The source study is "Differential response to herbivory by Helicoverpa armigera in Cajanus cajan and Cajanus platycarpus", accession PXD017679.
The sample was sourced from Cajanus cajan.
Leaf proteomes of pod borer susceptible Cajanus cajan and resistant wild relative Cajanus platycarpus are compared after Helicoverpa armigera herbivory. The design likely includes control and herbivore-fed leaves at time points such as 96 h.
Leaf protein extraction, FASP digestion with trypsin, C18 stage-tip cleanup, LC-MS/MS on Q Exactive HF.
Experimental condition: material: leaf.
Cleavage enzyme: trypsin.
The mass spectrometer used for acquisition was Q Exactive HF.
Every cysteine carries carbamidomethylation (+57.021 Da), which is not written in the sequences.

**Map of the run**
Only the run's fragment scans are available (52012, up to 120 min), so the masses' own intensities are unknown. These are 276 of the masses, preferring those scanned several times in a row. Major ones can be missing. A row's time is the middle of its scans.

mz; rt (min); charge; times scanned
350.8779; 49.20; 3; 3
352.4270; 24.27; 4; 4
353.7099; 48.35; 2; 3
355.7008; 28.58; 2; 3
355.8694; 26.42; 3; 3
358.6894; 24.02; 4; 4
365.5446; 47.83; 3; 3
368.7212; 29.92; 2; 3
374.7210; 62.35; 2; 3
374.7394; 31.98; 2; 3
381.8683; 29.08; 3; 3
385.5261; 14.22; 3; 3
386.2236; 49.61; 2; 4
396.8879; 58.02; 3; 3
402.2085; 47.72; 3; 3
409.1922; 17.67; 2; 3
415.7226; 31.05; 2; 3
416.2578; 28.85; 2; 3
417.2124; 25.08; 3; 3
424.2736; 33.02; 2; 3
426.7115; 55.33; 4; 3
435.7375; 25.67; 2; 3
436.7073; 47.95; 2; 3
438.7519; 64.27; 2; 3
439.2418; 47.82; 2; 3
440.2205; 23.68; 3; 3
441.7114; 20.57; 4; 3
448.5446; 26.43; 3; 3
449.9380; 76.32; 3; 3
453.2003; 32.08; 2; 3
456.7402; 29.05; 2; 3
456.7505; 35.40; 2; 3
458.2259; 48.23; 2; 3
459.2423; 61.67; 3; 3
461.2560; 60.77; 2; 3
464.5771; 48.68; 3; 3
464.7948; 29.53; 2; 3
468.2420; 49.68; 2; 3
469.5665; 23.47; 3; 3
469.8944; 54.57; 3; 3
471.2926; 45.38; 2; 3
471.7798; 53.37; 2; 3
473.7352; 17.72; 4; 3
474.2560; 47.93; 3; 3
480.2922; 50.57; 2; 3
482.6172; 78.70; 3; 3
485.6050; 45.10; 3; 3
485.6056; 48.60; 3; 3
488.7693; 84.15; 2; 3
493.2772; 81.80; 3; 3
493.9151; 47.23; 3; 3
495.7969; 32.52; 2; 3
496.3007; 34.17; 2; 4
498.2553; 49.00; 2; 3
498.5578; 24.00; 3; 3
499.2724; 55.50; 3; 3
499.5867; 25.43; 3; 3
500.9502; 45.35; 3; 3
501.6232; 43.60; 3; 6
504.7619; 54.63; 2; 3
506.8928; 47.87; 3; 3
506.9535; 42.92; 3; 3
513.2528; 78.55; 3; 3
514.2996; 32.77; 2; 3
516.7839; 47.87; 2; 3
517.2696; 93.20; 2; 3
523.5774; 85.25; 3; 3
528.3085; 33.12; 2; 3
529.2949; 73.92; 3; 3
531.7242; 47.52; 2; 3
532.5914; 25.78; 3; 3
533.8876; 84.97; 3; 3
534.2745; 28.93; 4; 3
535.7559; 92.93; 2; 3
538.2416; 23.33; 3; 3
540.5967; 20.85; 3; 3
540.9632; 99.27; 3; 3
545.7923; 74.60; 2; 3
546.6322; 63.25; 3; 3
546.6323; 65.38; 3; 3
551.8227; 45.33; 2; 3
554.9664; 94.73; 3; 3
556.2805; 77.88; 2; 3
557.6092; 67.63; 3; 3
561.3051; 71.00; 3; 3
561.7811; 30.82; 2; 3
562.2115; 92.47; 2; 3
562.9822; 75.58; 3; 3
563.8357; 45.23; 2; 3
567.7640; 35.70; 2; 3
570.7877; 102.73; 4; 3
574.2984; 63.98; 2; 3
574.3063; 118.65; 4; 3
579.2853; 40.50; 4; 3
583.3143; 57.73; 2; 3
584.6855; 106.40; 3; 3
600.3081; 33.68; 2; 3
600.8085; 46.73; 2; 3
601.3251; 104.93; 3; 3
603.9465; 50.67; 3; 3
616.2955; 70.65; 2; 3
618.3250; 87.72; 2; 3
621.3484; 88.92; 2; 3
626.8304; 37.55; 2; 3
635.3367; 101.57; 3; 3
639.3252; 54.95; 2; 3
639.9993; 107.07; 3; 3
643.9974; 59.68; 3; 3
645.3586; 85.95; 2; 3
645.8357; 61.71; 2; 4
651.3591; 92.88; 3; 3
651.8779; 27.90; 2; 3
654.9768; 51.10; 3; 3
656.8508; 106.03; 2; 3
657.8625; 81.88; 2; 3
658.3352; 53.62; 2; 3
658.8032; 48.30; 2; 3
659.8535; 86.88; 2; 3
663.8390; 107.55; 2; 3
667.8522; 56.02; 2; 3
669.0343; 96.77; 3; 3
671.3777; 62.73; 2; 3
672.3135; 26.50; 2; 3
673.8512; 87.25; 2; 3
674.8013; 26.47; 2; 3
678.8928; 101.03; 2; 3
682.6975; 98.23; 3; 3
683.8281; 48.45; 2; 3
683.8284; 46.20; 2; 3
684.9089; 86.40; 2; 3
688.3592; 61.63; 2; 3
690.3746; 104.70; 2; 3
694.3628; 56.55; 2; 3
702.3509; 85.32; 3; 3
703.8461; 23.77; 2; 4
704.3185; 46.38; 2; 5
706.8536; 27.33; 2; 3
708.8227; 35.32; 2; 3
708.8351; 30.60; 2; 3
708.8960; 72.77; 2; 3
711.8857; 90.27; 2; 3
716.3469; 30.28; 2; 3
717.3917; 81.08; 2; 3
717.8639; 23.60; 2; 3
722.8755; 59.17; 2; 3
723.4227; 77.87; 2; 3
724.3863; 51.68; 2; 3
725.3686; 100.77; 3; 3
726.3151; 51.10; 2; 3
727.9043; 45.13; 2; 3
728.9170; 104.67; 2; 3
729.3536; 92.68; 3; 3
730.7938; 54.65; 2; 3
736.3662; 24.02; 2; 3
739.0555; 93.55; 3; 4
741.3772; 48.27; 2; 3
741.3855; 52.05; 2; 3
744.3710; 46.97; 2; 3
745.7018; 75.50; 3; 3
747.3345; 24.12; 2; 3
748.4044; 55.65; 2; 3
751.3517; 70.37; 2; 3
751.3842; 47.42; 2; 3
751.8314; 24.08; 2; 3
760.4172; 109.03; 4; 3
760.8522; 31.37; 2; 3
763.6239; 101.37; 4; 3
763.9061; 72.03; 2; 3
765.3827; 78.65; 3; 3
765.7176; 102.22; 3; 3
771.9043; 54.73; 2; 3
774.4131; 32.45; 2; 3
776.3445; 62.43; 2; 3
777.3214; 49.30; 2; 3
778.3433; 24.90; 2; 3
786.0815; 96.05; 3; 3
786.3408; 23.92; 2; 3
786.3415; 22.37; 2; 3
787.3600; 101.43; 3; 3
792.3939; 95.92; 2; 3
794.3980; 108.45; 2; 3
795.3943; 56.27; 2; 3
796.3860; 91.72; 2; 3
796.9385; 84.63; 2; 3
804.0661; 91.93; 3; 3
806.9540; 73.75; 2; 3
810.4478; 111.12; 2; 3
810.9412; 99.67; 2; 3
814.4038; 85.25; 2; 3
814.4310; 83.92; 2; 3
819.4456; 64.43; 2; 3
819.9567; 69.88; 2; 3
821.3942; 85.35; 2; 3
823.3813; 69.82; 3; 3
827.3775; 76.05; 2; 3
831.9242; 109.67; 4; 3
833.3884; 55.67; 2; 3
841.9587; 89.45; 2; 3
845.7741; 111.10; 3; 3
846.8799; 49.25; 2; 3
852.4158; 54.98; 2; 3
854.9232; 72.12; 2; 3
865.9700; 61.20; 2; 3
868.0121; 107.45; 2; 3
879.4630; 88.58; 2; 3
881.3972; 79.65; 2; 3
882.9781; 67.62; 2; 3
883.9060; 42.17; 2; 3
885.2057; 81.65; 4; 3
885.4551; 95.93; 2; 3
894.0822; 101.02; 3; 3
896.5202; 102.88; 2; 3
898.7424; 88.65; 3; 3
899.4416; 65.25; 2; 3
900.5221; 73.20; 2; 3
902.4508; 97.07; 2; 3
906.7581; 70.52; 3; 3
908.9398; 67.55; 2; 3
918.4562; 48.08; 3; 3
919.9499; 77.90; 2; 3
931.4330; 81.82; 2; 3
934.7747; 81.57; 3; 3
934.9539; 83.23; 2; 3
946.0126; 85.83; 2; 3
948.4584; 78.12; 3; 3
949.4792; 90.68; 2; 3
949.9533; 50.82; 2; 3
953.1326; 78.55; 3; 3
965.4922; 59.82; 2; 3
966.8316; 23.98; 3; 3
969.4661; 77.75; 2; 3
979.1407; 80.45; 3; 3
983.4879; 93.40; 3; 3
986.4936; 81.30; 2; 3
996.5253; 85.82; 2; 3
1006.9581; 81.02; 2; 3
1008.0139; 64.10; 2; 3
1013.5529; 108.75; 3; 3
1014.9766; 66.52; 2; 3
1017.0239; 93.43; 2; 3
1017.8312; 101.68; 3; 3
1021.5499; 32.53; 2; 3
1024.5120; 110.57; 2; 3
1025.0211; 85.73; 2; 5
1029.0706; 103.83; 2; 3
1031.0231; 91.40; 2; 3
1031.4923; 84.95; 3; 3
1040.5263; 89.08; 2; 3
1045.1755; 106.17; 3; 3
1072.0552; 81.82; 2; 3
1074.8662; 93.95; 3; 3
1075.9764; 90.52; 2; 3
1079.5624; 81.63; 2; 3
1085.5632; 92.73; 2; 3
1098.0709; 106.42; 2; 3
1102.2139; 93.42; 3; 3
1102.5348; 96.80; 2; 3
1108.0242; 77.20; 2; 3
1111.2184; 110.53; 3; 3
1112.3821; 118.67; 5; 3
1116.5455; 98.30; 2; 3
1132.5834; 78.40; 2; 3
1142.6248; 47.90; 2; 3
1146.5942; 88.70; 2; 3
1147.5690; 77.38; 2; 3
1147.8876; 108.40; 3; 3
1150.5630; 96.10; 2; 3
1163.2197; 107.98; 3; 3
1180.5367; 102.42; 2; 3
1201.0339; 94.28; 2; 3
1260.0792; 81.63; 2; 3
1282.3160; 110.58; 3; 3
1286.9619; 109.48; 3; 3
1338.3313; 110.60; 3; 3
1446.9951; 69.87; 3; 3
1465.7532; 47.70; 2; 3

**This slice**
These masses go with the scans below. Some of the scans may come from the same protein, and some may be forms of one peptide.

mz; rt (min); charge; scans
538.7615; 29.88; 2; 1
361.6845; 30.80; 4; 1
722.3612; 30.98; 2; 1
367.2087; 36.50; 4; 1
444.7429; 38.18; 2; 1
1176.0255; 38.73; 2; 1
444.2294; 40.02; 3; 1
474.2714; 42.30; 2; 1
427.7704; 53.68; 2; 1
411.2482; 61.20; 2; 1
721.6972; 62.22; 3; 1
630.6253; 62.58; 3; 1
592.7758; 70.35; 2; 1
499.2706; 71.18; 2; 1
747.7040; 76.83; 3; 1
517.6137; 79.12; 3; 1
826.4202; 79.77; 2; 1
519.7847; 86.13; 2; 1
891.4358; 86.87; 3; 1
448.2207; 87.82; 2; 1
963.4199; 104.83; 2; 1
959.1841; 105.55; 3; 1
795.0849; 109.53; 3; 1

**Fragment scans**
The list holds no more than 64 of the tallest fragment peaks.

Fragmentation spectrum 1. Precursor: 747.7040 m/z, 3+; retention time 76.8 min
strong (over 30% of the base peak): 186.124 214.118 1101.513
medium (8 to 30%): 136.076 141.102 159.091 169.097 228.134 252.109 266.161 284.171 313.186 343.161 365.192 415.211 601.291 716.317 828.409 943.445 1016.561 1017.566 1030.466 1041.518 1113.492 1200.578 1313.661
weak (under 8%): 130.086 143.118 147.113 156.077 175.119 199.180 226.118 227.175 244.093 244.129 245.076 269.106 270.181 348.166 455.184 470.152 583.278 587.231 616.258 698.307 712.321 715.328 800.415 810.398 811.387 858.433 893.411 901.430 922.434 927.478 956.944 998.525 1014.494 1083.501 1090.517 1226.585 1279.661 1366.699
Fragment matches: y(1) +K (147.113), y(2) +H (284.171), y(8) (1030.466), y(9) +A (1101.513), y(10) +V (1200.578), y(11) +L (1313.661), y(17)²⁺ (1014.494), b(2) +NV (214.118), b(3) +V (313.186), b(9) (1041.518), y(1)-NH3 (130.086), y(2)-H2O (266.161), y(9)-H2O (1083.501), a(2) (186.124), int VQ (228.134), int QD (244.093), int DK (244.129), int DE (245.076), int VQD (343.161), W immonium (159.091)
Top candidate: NVVQDEDKLVAANIDWM(+15.99)HK - 80%; alternatively NVVQDEDKLVAANIDW(+15.99)MHK - 5%
These differ only in where the modification sits.
From: D-2-hydroxyglutarate dehydrogenase, mitochondrial (KK1_013216, A0A151TIM3)

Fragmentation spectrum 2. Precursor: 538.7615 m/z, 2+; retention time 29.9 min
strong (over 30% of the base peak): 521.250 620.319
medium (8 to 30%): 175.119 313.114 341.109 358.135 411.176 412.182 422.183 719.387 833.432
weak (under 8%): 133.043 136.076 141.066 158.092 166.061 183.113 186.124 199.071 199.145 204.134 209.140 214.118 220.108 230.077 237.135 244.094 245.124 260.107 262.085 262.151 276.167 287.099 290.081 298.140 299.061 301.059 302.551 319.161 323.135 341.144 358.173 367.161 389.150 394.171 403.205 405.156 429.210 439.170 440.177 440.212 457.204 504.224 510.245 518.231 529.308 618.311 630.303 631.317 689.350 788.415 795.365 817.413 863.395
Fragment matches: y(1) +R (175.119), y(2) +S (262.151), y(3) +C (422.183), y(4) +V (521.250), y(5) +V (620.319), y(6) +V (719.387), y(7) +N (833.432), b(3) +AGD (244.094), b(4) +N (358.135), b(5) +V (457.204), y(1)-NH3 (158.092), y(2)-NH3 (245.124), y(3)-NH3 (405.156), y(4)-NH3 (504.224), b(4)-NH3 (341.109), b(5)-NH3 (440.177), a(5) (429.210), int NV-CO (186.124), int VV (199.145), int NV (214.118), int DN (230.077), int VC (260.107), int GDN (287.099), C(cam) immonium (133.043)
Top candidate: AGDNVVVCSR - 99%
From: chlorophyll(ide) b reductase (KK1_026498, A0A151S9Y2)

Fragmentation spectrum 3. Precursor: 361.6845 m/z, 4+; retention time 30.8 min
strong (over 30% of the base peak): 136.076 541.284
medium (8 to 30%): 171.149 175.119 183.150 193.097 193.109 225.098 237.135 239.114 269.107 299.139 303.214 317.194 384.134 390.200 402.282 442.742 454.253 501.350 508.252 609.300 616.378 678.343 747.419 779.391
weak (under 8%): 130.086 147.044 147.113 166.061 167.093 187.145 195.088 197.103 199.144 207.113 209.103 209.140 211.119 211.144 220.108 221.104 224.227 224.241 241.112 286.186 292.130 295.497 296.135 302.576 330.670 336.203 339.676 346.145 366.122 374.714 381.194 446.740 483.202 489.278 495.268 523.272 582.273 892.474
Fragment matches: y(1) +R (175.119), y(3) +AA (317.194), y(4) +H (454.253), y(5) +S (541.284), y(6) +H (678.343), y(6)²⁺ (339.676), y(7) +T (779.391), y(7)²⁺ (390.200), y(8) +I (892.474), y(8)²⁺ (446.740), y(9)²⁺ +P (495.268), b(3) +AGY (292.130), y(5)-H2O (523.272), y(6)-H2O²⁺ (330.670), y(7)-H2O²⁺ (381.194), int PI-CO (183.150), int HS-CO (197.103), int HA (209.103), int TH-CO (211.119), int PI (211.144), int TH-H2O (221.104), int HS (225.098), int TH (239.114), int SHA (296.135), Y immonium (136.076)
Top candidate: AGYYPITHSHAAR - 99%
From: Carboxypeptidase (KK1_025049, A0A151SE34)

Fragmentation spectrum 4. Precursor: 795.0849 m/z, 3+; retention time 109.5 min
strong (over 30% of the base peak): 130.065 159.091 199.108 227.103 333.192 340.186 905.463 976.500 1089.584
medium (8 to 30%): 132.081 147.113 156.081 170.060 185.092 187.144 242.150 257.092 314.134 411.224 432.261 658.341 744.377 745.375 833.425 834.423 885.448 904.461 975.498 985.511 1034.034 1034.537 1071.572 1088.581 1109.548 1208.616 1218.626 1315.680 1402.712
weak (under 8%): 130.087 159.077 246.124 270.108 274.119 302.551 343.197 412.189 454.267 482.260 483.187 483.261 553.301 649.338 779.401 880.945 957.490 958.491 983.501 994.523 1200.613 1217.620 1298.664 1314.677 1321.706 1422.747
Fragment matches: y(1) +K (147.113), y(6) (779.401), y(8) +SK (994.523), y(9) +D (1109.548), y(10) +V (1208.616), y(11) +L (1321.706), y(12) +T (1422.747), y(15)²⁺ +FAE (885.448), b(2) +SA (159.077), y(1)-NH3 (130.087), b(5)-H2O (483.261)
Top candidate: SALQTIFAETLVDSKDEFLQK - 90%
From: histone acetyltransferase (KK1_005223, A0A151U006)

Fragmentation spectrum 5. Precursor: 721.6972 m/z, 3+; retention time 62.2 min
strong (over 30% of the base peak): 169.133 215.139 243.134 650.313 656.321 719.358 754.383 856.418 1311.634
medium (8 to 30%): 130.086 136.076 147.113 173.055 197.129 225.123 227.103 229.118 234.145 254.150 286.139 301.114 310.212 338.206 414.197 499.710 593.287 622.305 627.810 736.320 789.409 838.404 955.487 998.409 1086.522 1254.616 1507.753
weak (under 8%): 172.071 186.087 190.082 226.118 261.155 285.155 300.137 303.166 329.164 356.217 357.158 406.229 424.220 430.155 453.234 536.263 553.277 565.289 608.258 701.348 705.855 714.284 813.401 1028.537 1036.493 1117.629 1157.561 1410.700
Fragment matches: y(1) +K (147.113), y(2) +S (234.145), y(4) +TA (406.229), y(6) +SE (622.305), y(7) +P (719.358), y(8) +H (856.418), y(9) +V (955.487), y(10) +M (1086.522), y(11) +A (1157.561), y(12) +P (1254.616), y(12)²⁺ (627.810), y(13) +G (1311.634), y(14) +V (1410.700), y(14)²⁺ (705.855), y(15) +P (1507.753), y(15)²⁺ (754.383), b(2) +EL (243.134), b(3) +I (356.217), b(6) +DGQ (656.321), y(1)-NH3 (130.086), y(7)-H2O (701.348), y(8)-H2O (838.404), b(2)-H2O (225.123), b(3)-H2O (338.206), b(4)-H2O (453.234), a(2) (215.139), int PV-CO (169.133), int DG (173.055), int GQ (186.087), int PV (197.129), int QP (226.118), int ID (229.118), int PVG (254.150), int IDG (286.139), int PAM (300.137), int DGQ (301.114), int GPAM (357.158), int IDGQ (414.197), int PAMVH (536.263), int PVGPAM (553.277)
Top candidate: ELIDGQPVGPAMVHPSETASK - 99%
From: Monosaccharide-sensing protein 2 (KK1_019499, A0A151TD13)
Probable co-eluting peptide: FHGHEQFDMTGLDPEYNK/3 at m/z 722.32, with y(2) (261.155), y(3) (424.220), b(5) (608.258), y(5) (650.313), b(6) (736.320), b(8) (998.409), y(9) (1036.493)

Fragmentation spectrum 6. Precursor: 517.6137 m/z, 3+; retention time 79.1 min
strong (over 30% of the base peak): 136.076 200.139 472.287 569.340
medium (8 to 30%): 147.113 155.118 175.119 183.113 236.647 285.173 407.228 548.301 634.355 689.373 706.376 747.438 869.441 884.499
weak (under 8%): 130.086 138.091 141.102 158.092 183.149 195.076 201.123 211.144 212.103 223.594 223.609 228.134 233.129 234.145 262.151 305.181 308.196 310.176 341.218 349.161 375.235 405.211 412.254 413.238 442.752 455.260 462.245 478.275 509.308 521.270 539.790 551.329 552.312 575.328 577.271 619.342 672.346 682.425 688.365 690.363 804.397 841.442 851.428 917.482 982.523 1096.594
Fragment matches: y(1) +K (147.113), y(2) +Y (310.176), y(3) +P (407.228), y(4) +N (521.270), y(5) +L (634.355), y(6) +I (747.438), y(7) +H (884.499), y(7)²⁺ (442.752), y(9)²⁺ +PN (548.301), b(2) +NL (228.134), b(3) +L (341.218), b(7) (804.397), b(8) +I (917.482), y(1)-NH3 (130.086), y(9)-NH3²⁺ (539.790), a(2) (200.139), int PNH (349.161), int PNHI (462.245), int NHIL (478.275), int PNHIL (575.328), int PNHILN (689.373), Y immonium (136.076)
Top candidate: NLLDPNHILNPYK - 99%
From: D-2-hydroxyglutarate dehydrogenase, mitochondrial (KK1_013216, A0A151TIM3)
Probable co-eluting peptide: KFETLSYLPPLSR/3 at m/z 517.63, with y(1) (175.119), y(2) (262.151), y(3) (375.235), b(3) (405.211), y(4) (472.287), y(5) (569.340), b(5) (619.342), y(6) (682.425), b(6) (706.376), b(7) (869.441), b(8) (982.523)

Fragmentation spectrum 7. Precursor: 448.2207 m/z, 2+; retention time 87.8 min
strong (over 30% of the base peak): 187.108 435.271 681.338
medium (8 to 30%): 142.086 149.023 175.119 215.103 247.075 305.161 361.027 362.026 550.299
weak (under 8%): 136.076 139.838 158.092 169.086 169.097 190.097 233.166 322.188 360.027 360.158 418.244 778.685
Fragment matches: y(1) +R (175.119), y(2) +F (322.188), y(3) +L (435.271), y(4) +D (550.299), y(5) +M (681.338), b(2) +DV (215.103), y(1)-NH3 (158.092), y(2)-NH3 (305.161), y(3)-NH3 (418.244), a(2) (187.108), int MD (247.075), int MDL (360.158)
Top candidate: DVMDLFR - 99%
From: Anthocyanin 5-aromatic acyltransferase (KK1_030867, A0A151RY42)

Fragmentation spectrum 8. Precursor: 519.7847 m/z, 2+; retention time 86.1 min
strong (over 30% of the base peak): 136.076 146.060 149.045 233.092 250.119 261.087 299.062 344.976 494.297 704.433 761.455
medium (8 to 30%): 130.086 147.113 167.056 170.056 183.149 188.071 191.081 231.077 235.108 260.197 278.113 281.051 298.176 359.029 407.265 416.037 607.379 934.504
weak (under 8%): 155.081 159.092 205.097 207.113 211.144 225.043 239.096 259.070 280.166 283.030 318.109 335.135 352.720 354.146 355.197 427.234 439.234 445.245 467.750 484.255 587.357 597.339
Fragment matches: y(1) +K (147.113), y(2) +L (260.197), y(3) +F (407.265), y(4) +S (494.297), y(5) +L (607.379), y(6) +P (704.433), y(6)²⁺ (352.720), y(7) +G (761.455), b(2) +NY (278.113), b(3) +G (335.135), y(1)-NH3 (130.086), b(2)-NH3 (261.087), b(3)-NH3 (318.109), a(2) (250.119), int GP (155.081), int PL-CO (183.149), int SF-CO (207.113), int PL (211.144), int SF (235.108), int PLS-H2O (280.166), int PLS (298.176), int GPLS (355.197), int PLSF (445.245), Y immonium (136.076)
Top candidate: NYGPLSFLK - 98%
From: Carboxypeptidase (KK1_025049, A0A151SE34)

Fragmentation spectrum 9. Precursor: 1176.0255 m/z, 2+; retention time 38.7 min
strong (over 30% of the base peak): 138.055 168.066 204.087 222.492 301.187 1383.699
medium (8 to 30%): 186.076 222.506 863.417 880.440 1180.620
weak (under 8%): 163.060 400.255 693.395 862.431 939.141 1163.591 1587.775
Fragment matches: none
Top candidate: unidentified

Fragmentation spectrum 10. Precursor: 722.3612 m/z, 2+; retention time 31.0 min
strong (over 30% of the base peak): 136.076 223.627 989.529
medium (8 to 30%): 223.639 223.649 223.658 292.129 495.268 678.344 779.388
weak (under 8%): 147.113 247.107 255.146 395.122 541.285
Same neutral mass as scan 3, in a different charge state and at about the same time. The peaks in common include that scan's b(3), y(5), y(6), y(7) and y(9)²⁺.
Fragment matches: y(5) (541.285), y(6) +H (678.344), y(7) +T (779.388), y(9) +PI (989.529), y(9)²⁺ (495.268), b(3) +AGY (292.129), Y immonium (136.076)
Top candidate: AGYYPITHSHAAR - 90%
From: Carboxypeptidase (KK1_025049, A0A151SE34)

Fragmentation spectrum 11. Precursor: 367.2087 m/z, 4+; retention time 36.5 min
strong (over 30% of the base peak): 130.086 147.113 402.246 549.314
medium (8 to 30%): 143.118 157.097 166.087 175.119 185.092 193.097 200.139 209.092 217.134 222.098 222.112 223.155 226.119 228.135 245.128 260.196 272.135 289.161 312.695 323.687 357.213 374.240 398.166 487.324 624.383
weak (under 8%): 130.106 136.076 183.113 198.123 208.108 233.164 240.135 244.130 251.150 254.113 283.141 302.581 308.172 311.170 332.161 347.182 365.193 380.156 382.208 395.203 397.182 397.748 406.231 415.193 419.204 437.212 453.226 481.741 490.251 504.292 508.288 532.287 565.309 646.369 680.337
Fragment matches: y(1) +K (147.113), y(2) +L (260.196), y(3) +N (374.240), y(4) +I (487.324), y(5) +H (624.383), y(5)²⁺ (312.695), y(7)²⁺ +GI (397.748), b(4) (415.193), b(9)²⁺ (490.251), y(1)-NH3 (130.086), y(3)-NH3 (357.213), b(3)-NH3 (283.141), b(4)-H2O (397.182), b(4)-NH3 (398.166), b(9)-NH3²⁺ (481.741), int GIH (308.172), int HIN (365.193), int EGIH (437.212)
Top candidate: GNKDKEGIHINLK - 99%
From: Carboxypeptidase (KK1_025049, A0A151SE34)

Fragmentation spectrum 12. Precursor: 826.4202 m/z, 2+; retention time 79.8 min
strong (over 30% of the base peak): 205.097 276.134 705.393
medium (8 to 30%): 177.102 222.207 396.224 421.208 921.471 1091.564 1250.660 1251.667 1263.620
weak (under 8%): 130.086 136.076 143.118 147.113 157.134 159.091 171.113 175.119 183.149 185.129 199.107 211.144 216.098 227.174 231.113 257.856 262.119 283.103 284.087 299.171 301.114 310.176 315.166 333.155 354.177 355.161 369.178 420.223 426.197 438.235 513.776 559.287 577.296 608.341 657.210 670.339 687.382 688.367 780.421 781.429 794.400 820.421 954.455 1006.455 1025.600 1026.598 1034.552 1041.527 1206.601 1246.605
Fragment matches: y(1) +K (147.113), y(2) +Y (310.176), y(3) +Q (438.235), y(5) +GI (608.341), y(6) +P (705.393), y(7) +D (820.421), y(8) +T (921.471), y(9) +L (1034.552), y(10) +G (1091.564), y(11) +N(+0.98) (1206.601), y(12) +G (1263.620), b(2) +GF (205.097), b(3) +A (276.134), y(1)-NH3 (130.086), y(3)-H2O (420.223), y(3)-NH3 (421.208), y(6)-NH3 (688.367), y(12)-NH3 (1246.605), a(2) (177.102), int IG-CO (143.118), int AI-CO (157.134), int IG (171.113), int AI (185.129), int GIQ (299.171), int PGIQ (396.224), int PGIQY (559.287), Y immonium (136.076)
Top candidate: GFAIGN(+0.98)GLTDPGIQYK - 90%
From: Carboxypeptidase (KK1_025049, A0A151SE34)

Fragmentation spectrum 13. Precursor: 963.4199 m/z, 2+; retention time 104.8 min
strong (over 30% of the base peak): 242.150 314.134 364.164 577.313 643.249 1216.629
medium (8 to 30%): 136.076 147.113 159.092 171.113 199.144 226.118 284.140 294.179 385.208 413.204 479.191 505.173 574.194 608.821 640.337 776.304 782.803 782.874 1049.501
Fragment matches: none
Top candidate: none found

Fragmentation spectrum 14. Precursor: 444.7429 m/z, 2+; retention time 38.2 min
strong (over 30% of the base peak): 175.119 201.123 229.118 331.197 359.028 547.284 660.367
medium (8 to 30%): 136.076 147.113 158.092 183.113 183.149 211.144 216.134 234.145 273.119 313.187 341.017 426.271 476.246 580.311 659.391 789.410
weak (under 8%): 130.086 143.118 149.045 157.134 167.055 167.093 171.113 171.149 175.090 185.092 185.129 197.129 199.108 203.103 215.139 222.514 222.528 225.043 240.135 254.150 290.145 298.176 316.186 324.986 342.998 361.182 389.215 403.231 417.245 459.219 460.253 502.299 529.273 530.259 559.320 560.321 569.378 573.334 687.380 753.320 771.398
Fragment matches: y(1) +R (175.119), y(2) +D (290.145), y(3) +V (389.215), y(4) +S (476.246), y(5) +A (547.284), y(6) +I (660.367), y(7) +E (789.410), b(2) +VE (229.118), y(1)-NH3 (158.092), y(2)-NH3 (273.119), y(4)-NH3 (459.219), y(5)-H2O (529.273), y(5)-NH3 (530.259), y(7)-H2O (771.398), a(2) (201.123), int IA-CO (157.134), int IA (185.129)
Top candidate: VEIASVDR - 99%
From: Anthocyanin 5-aromatic acyltransferase (KK1_030867, A0A151RY42)

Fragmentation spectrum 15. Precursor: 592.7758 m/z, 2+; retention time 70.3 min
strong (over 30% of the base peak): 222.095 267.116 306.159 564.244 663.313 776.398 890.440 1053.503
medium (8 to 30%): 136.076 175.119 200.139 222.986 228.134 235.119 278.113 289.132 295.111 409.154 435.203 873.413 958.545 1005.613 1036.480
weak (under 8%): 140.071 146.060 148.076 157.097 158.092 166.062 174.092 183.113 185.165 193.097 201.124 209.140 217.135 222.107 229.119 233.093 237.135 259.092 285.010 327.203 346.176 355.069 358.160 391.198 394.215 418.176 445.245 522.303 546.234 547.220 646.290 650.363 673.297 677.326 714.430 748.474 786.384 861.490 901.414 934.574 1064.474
Fragment matches: y(1) +R (175.119), y(2) +M (306.159), y(3) +E (435.203), y(4) +E (564.244), y(5) +V (663.313), y(6) +L (776.398), y(7) +N (890.440), y(8) +Y (1053.503), b(2) +MY (295.111), b(3) +N (409.154), y(1)-NH3 (158.092), y(2)-NH3 (289.132), y(3)-NH3 (418.176), y(4)-H2O (546.234), y(4)-NH3 (547.220), y(5)-NH3 (646.290), y(7)-NH3 (873.413), y(8)-NH3 (1036.480), a(2) (267.116), int NL-CO (200.139), int VE-CO (201.124), int NL (228.134), int VE (229.119), int EE (259.092), int YN (278.113), int NLV (327.203), int VEE (358.160), int YNL (391.198), Y immonium (136.076)
Top candidate: MYNLVEEMR - 99%
From: D-2-hydroxyglutarate dehydrogenase, mitochondrial (KK1_013216, A0A151TIM3)

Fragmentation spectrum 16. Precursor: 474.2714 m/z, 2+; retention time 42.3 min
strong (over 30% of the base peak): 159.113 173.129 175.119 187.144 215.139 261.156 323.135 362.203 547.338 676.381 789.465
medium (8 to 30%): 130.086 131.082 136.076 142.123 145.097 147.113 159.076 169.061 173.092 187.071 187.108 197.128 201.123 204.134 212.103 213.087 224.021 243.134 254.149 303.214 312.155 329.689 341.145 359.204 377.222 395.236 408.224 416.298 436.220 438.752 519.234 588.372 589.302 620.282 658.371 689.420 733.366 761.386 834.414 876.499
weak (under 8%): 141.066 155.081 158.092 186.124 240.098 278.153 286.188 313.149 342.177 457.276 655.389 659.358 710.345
Fragment matches: y(1) +R (175.119), y(2) +K (303.214), y(3) +L (416.298), y(4) +M (547.338), y(5) +E (676.381), y(6) +L (789.465), y(6)²⁺ (395.236), y(7) +S (876.499), y(7)²⁺ (438.752), b(2) +AS (159.076), y(1)-NH3 (158.092), y(2)-NH3 (286.188), y(5)-H2O (658.371), y(5)-NH3 (659.358), y(5)-H2O²⁺ (329.689), b(2)-H2O (141.066), b(3)-H2O (254.149), a(2) (131.082)
Top candidate: ASLEMLKR - 99%
From: Carboxypeptidase (KK1_025049, A0A151SE34)

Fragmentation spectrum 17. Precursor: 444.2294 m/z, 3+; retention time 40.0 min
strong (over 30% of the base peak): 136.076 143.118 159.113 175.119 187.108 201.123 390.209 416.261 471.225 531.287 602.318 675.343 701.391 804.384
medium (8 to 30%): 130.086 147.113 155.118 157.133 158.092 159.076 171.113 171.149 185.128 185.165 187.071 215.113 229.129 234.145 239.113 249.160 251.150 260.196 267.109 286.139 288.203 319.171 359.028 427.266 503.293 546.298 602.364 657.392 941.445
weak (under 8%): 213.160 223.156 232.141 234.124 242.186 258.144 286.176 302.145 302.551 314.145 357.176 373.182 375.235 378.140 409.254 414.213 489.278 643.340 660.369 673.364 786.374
Fragment matches: y(1) +R (175.119), y(3) +GS (319.171), y(4) +A (390.209), y(5) +V (489.278), y(6) +G (546.298), y(7) +E (675.343), y(8) +E (804.384), y(9) +H (941.445), y(9)²⁺ (471.225), y(1)-NH3 (158.092), y(3)-NH3 (302.145), y(4)-NH3 (373.182), y(8)-H2O (786.374), a(2) (249.160), int EGV (286.139), int EGVA (357.176), int YLH (414.213), Y immonium (136.076)
Top candidate: IYLHEEGVAGSR - 99%
From: Monosaccharide-sensing protein 2 (KK1_019499, A0A151TD13)

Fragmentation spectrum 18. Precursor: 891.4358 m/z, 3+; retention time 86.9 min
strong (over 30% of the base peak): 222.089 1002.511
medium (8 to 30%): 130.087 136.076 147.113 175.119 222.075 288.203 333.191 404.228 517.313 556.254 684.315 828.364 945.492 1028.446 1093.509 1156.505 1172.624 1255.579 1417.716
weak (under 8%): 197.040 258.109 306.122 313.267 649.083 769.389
Fragment matches: y(1) +K (147.113), y(2) +W (333.191), y(3) +A (404.228), y(4) +L (517.313), y(8) (945.492), y(9) +G (1002.511), y(11) +GI (1172.624), y(14) +GST (1417.716), b(5) (556.254), b(6) +Q (684.315), b(8) +GS (828.364), b(10) +AE (1028.446), b(11) +Q (1156.505), b(12) +V (1255.579), y(1)-NH3 (130.087), int EQ (258.109)
Top candidate: HSSLMQGSAEQVGSTGIGGGWQLAWK - 99%
From: Monosaccharide-sensing protein 2 (KK1_019499, A0A151TD13)

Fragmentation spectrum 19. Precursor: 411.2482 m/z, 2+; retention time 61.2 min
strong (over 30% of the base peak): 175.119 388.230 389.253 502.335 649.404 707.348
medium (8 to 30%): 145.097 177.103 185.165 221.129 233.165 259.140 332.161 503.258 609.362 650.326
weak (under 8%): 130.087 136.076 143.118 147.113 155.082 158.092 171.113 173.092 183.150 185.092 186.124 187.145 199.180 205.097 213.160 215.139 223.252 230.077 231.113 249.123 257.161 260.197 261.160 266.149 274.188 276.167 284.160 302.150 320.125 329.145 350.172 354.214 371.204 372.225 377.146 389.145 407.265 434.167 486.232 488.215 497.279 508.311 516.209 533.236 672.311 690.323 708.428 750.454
Fragment matches: y(1) +R (175.119), y(2) +T (276.167), y(3) +L (389.253), y(4) +L (502.335), y(5) +F (649.404), y(6) +T (750.454), b(2) +AT (173.092), y(1)-NH3 (158.092), y(2)-NH3 (259.140), y(3)-NH3 (372.225), b(2)-H2O (155.082), b(3)-H2O (302.150), a(2) (145.097)
Top candidate: ATFLLTR - 99%
From: Anthocyanin 5-aromatic acyltransferase (KK1_030867, A0A151RY42)

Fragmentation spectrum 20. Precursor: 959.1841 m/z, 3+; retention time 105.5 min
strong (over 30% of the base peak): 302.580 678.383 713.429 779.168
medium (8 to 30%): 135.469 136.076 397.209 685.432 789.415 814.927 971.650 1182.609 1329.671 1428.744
Fragment matches: y(3) +YSK (397.209), y(6) +PAL (678.383), b(7) (713.429), b(12) (1182.609), b(13) +F (1329.671), b(14) +V (1428.744), y(7)-NH3 (789.415), a(7) (685.432), Y immonium (136.076)
Top candidate: RGSIVSIPGEGEFVQAAALVSQPALYSK selected as M+1 - 60%; alternatively none of these - 40%
From: Monosaccharide-sensing protein 2 (KK1_019499, A0A151TD13), if the peptide is right

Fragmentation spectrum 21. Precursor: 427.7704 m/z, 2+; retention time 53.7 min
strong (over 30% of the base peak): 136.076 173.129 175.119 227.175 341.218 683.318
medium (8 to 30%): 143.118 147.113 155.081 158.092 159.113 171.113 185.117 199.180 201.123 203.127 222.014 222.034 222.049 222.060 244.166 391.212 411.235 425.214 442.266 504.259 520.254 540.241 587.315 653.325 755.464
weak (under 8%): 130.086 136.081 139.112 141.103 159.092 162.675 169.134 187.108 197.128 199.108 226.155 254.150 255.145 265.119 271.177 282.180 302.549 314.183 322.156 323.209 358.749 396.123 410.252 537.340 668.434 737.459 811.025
Fragment matches: y(1) +K (147.113), y(2) +P (244.166), y(3) +P (341.218), y(4) +T (442.266), y(6) +IL (668.434), y(7) +S (755.464), b(2) +VS (187.108), y(1)-NH3 (130.086), y(2)-H2O (226.155), y(3)-H2O (323.209), y(5)-H2O (537.340), y(7)-H2O (737.459), b(3)-H2O (282.180), a(2) (159.113)
Top candidate: VSILTPPK - 99%
From: D-2-hydroxyglutarate dehydrogenase, mitochondrial (KK1_013216, A0A151TIM3)

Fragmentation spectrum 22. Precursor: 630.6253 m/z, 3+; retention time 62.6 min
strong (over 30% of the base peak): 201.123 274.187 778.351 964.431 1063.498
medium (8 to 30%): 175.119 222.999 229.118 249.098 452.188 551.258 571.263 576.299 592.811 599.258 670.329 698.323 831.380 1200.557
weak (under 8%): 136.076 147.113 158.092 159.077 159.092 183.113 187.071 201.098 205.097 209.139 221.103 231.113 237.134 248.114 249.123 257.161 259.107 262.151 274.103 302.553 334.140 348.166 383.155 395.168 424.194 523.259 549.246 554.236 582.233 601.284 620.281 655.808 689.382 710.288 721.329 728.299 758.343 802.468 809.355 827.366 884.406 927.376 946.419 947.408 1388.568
Fragment matches: y(1) +R (175.119), y(2) +V (274.187), y(4) +CD (549.246), y(5) +A (620.281), y(6) +T (721.329), y(7) +G (778.351), y(8) +W (964.431), y(9) +V (1063.498), y(10) +H (1200.557), y(14)²⁺ (831.380), b(2) +VE (229.118), b(7) (827.366), y(1)-NH3 (158.092), y(2)-NH3 (257.161), y(8)-H2O (946.419), y(8)-NH3 (947.408), y(11)-H2O²⁺ (655.808), b(7)-H2O (809.355), a(2) (201.123), int GT (159.077), int GE (187.071), int FG (205.097), int HV-CO (209.139), int HV (237.134), int EFG (334.140), int EQH (395.168), int GEQH (452.188), W immonium (159.092)
Top candidate: VEFGEQHVWGTACDVR - 99%
From: chlorophyll(ide) b reductase (KK1_026498, A0A151S9Y2)

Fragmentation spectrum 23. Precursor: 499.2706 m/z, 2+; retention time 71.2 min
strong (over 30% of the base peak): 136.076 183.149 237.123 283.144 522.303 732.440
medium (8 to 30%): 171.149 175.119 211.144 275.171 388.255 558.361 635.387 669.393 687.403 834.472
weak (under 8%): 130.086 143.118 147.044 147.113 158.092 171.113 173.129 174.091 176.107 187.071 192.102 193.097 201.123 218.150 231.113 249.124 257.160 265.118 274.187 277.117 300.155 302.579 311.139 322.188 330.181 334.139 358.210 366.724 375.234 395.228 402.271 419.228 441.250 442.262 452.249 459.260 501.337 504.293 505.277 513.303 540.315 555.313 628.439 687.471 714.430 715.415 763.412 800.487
Fragment matches: y(1) +K (147.113), y(2) +A (218.150), y(3) +G (275.171), y(4) +L (388.255), y(5) +I (501.337), y(6) +G (558.361), y(7) +E (687.403), y(8) +F (834.472), b(2) +YF (311.139), y(1)-NH3 (130.086), y(2)-NH3 (201.123), y(3)-H2O (257.160), y(7)-H2O (669.393), a(2) (283.144), int EGI (300.155), int FEG (334.139), Y immonium (136.076)
Top candidate: YFEGILGAK - 99%
From: D-2-hydroxyglutarate dehydrogenase, mitochondrial (KK1_013216, A0A151TIM3)
Probable co-eluting peptide: TYPIFTVR/2 at m/z 498.78, with y(1) (175.119), b(2) (265.118), y(2) (274.187), y(3) (375.234), y(4) (522.303), y(5) (635.387), y(6) (732.440)

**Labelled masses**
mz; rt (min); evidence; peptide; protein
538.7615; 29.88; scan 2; AGDNVVVCSR; chlorophyll(ide) b reductase (A0A151S9Y2)
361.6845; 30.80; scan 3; AGYYPITHSHAAR; Carboxypeptidase (A0A151SE34)
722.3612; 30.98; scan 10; AGYYPITHSHAAR; Carboxypeptidase (A0A151SE34)
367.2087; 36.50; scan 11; GNKDKEGIHINLK; Carboxypeptidase (A0A151SE34)
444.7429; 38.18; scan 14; VEIASVDR; Anthocyanin 5-aromatic acyltransferase (A0A151RY42)
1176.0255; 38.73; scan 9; no label; -
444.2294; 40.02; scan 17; IYLHEEGVAGSR; Monosaccharide-sensing protein 2 (A0A151TD13)
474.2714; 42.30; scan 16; ASLEMLKR; Carboxypeptidase (A0A151SE34)
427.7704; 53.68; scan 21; VSILTPPK; D-2-hydroxyglutarate dehydrogenase, mitochondrial (A0A151TIM3)
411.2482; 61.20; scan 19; ATFLLTR; Anthocyanin 5-aromatic acyltransferase (A0A151RY42)
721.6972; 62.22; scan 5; ELIDGQPVGPAMVHPSETASK; Monosaccharide-sensing protein 2 (A0A151TD13)
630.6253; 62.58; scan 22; VEFGEQHVWGTACDVR; chlorophyll(ide) b reductase (A0A151S9Y2)
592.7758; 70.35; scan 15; MYNLVEEMR; D-2-hydroxyglutarate dehydrogenase, mitochondrial (A0A151TIM3)
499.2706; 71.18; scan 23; YFEGILGAK; D-2-hydroxyglutarate dehydrogenase, mitochondrial (A0A151TIM3)
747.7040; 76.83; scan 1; NVVQDEDKLVAANIDWM(+15.99)HK (site uncertain); D-2-hydroxyglutarate dehydrogenase, mitochondrial (A0A151TIM3)
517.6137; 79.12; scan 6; NLLDPNHILNPYK; D-2-hydroxyglutarate dehydrogenase, mitochondrial (A0A151TIM3)
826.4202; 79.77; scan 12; GFAIGN(+0.98)GLTDPGIQYK; Carboxypeptidase (A0A151SE34)
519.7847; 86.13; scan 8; NYGPLSFLK; Carboxypeptidase (A0A151SE34)
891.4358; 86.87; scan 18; HSSLMQGSAEQVGSTGIGGGWQLAWK; Monosaccharide-sensing protein 2 (A0A151TD13)
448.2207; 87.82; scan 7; DVMDLFR; Anthocyanin 5-aromatic acyltransferase (A0A151RY42)
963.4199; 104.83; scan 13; no label; -
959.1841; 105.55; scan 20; RGSIVSIPGEGEFVQAAALVSQPALYSK selected as M+1 (uncertain); Monosaccharide-sensing protein 2 (A0A151TD13), if the peptide is right
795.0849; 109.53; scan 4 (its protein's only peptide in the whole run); SALQTIFAETLVDSKDEFLQK; histone acetyltransferase (A0A151U006) (rests on one peptide)

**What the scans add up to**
- Scans 1, 6, 15, 21 and 23: 5 peptides of D-2-hydroxyglutarate dehydrogenase, mitochondrial (KK1_013216, A0A151TIM3). These scans cover residues 21-48, 221-228, 366-374 and 457-469 of its 477 residues.
- Scans 2 and 22: 2 peptides of chlorophyll(ide) b reductase (KK1_026498, A0A151S9Y2). These scans cover residues 93-102 and 116-131 of its 340 residues.
- Scans 3, 8, 10, 11, 12 and 16: 5 peptides of Carboxypeptidase (KK1_025049, A0A151SE34). These scans cover residues 82-94, 226-254, 442-450 and 465-472 of its 492 residues.
- Scans 5, 17 and 18: 3 peptides of Monosaccharide-sensing protein 2 (KK1_019499, A0A151TD13). These scans cover residues 358-383, 400-411 and 440-460 of its 697 residues. Scan 20 may belong here too.
- Scans 7, 14 and 19: 3 peptides of Anthocyanin 5-aromatic acyltransferase (KK1_030867, A0A151RY42). These scans cover residues 259-265, 428-435 and 460-466 of its 476 residues.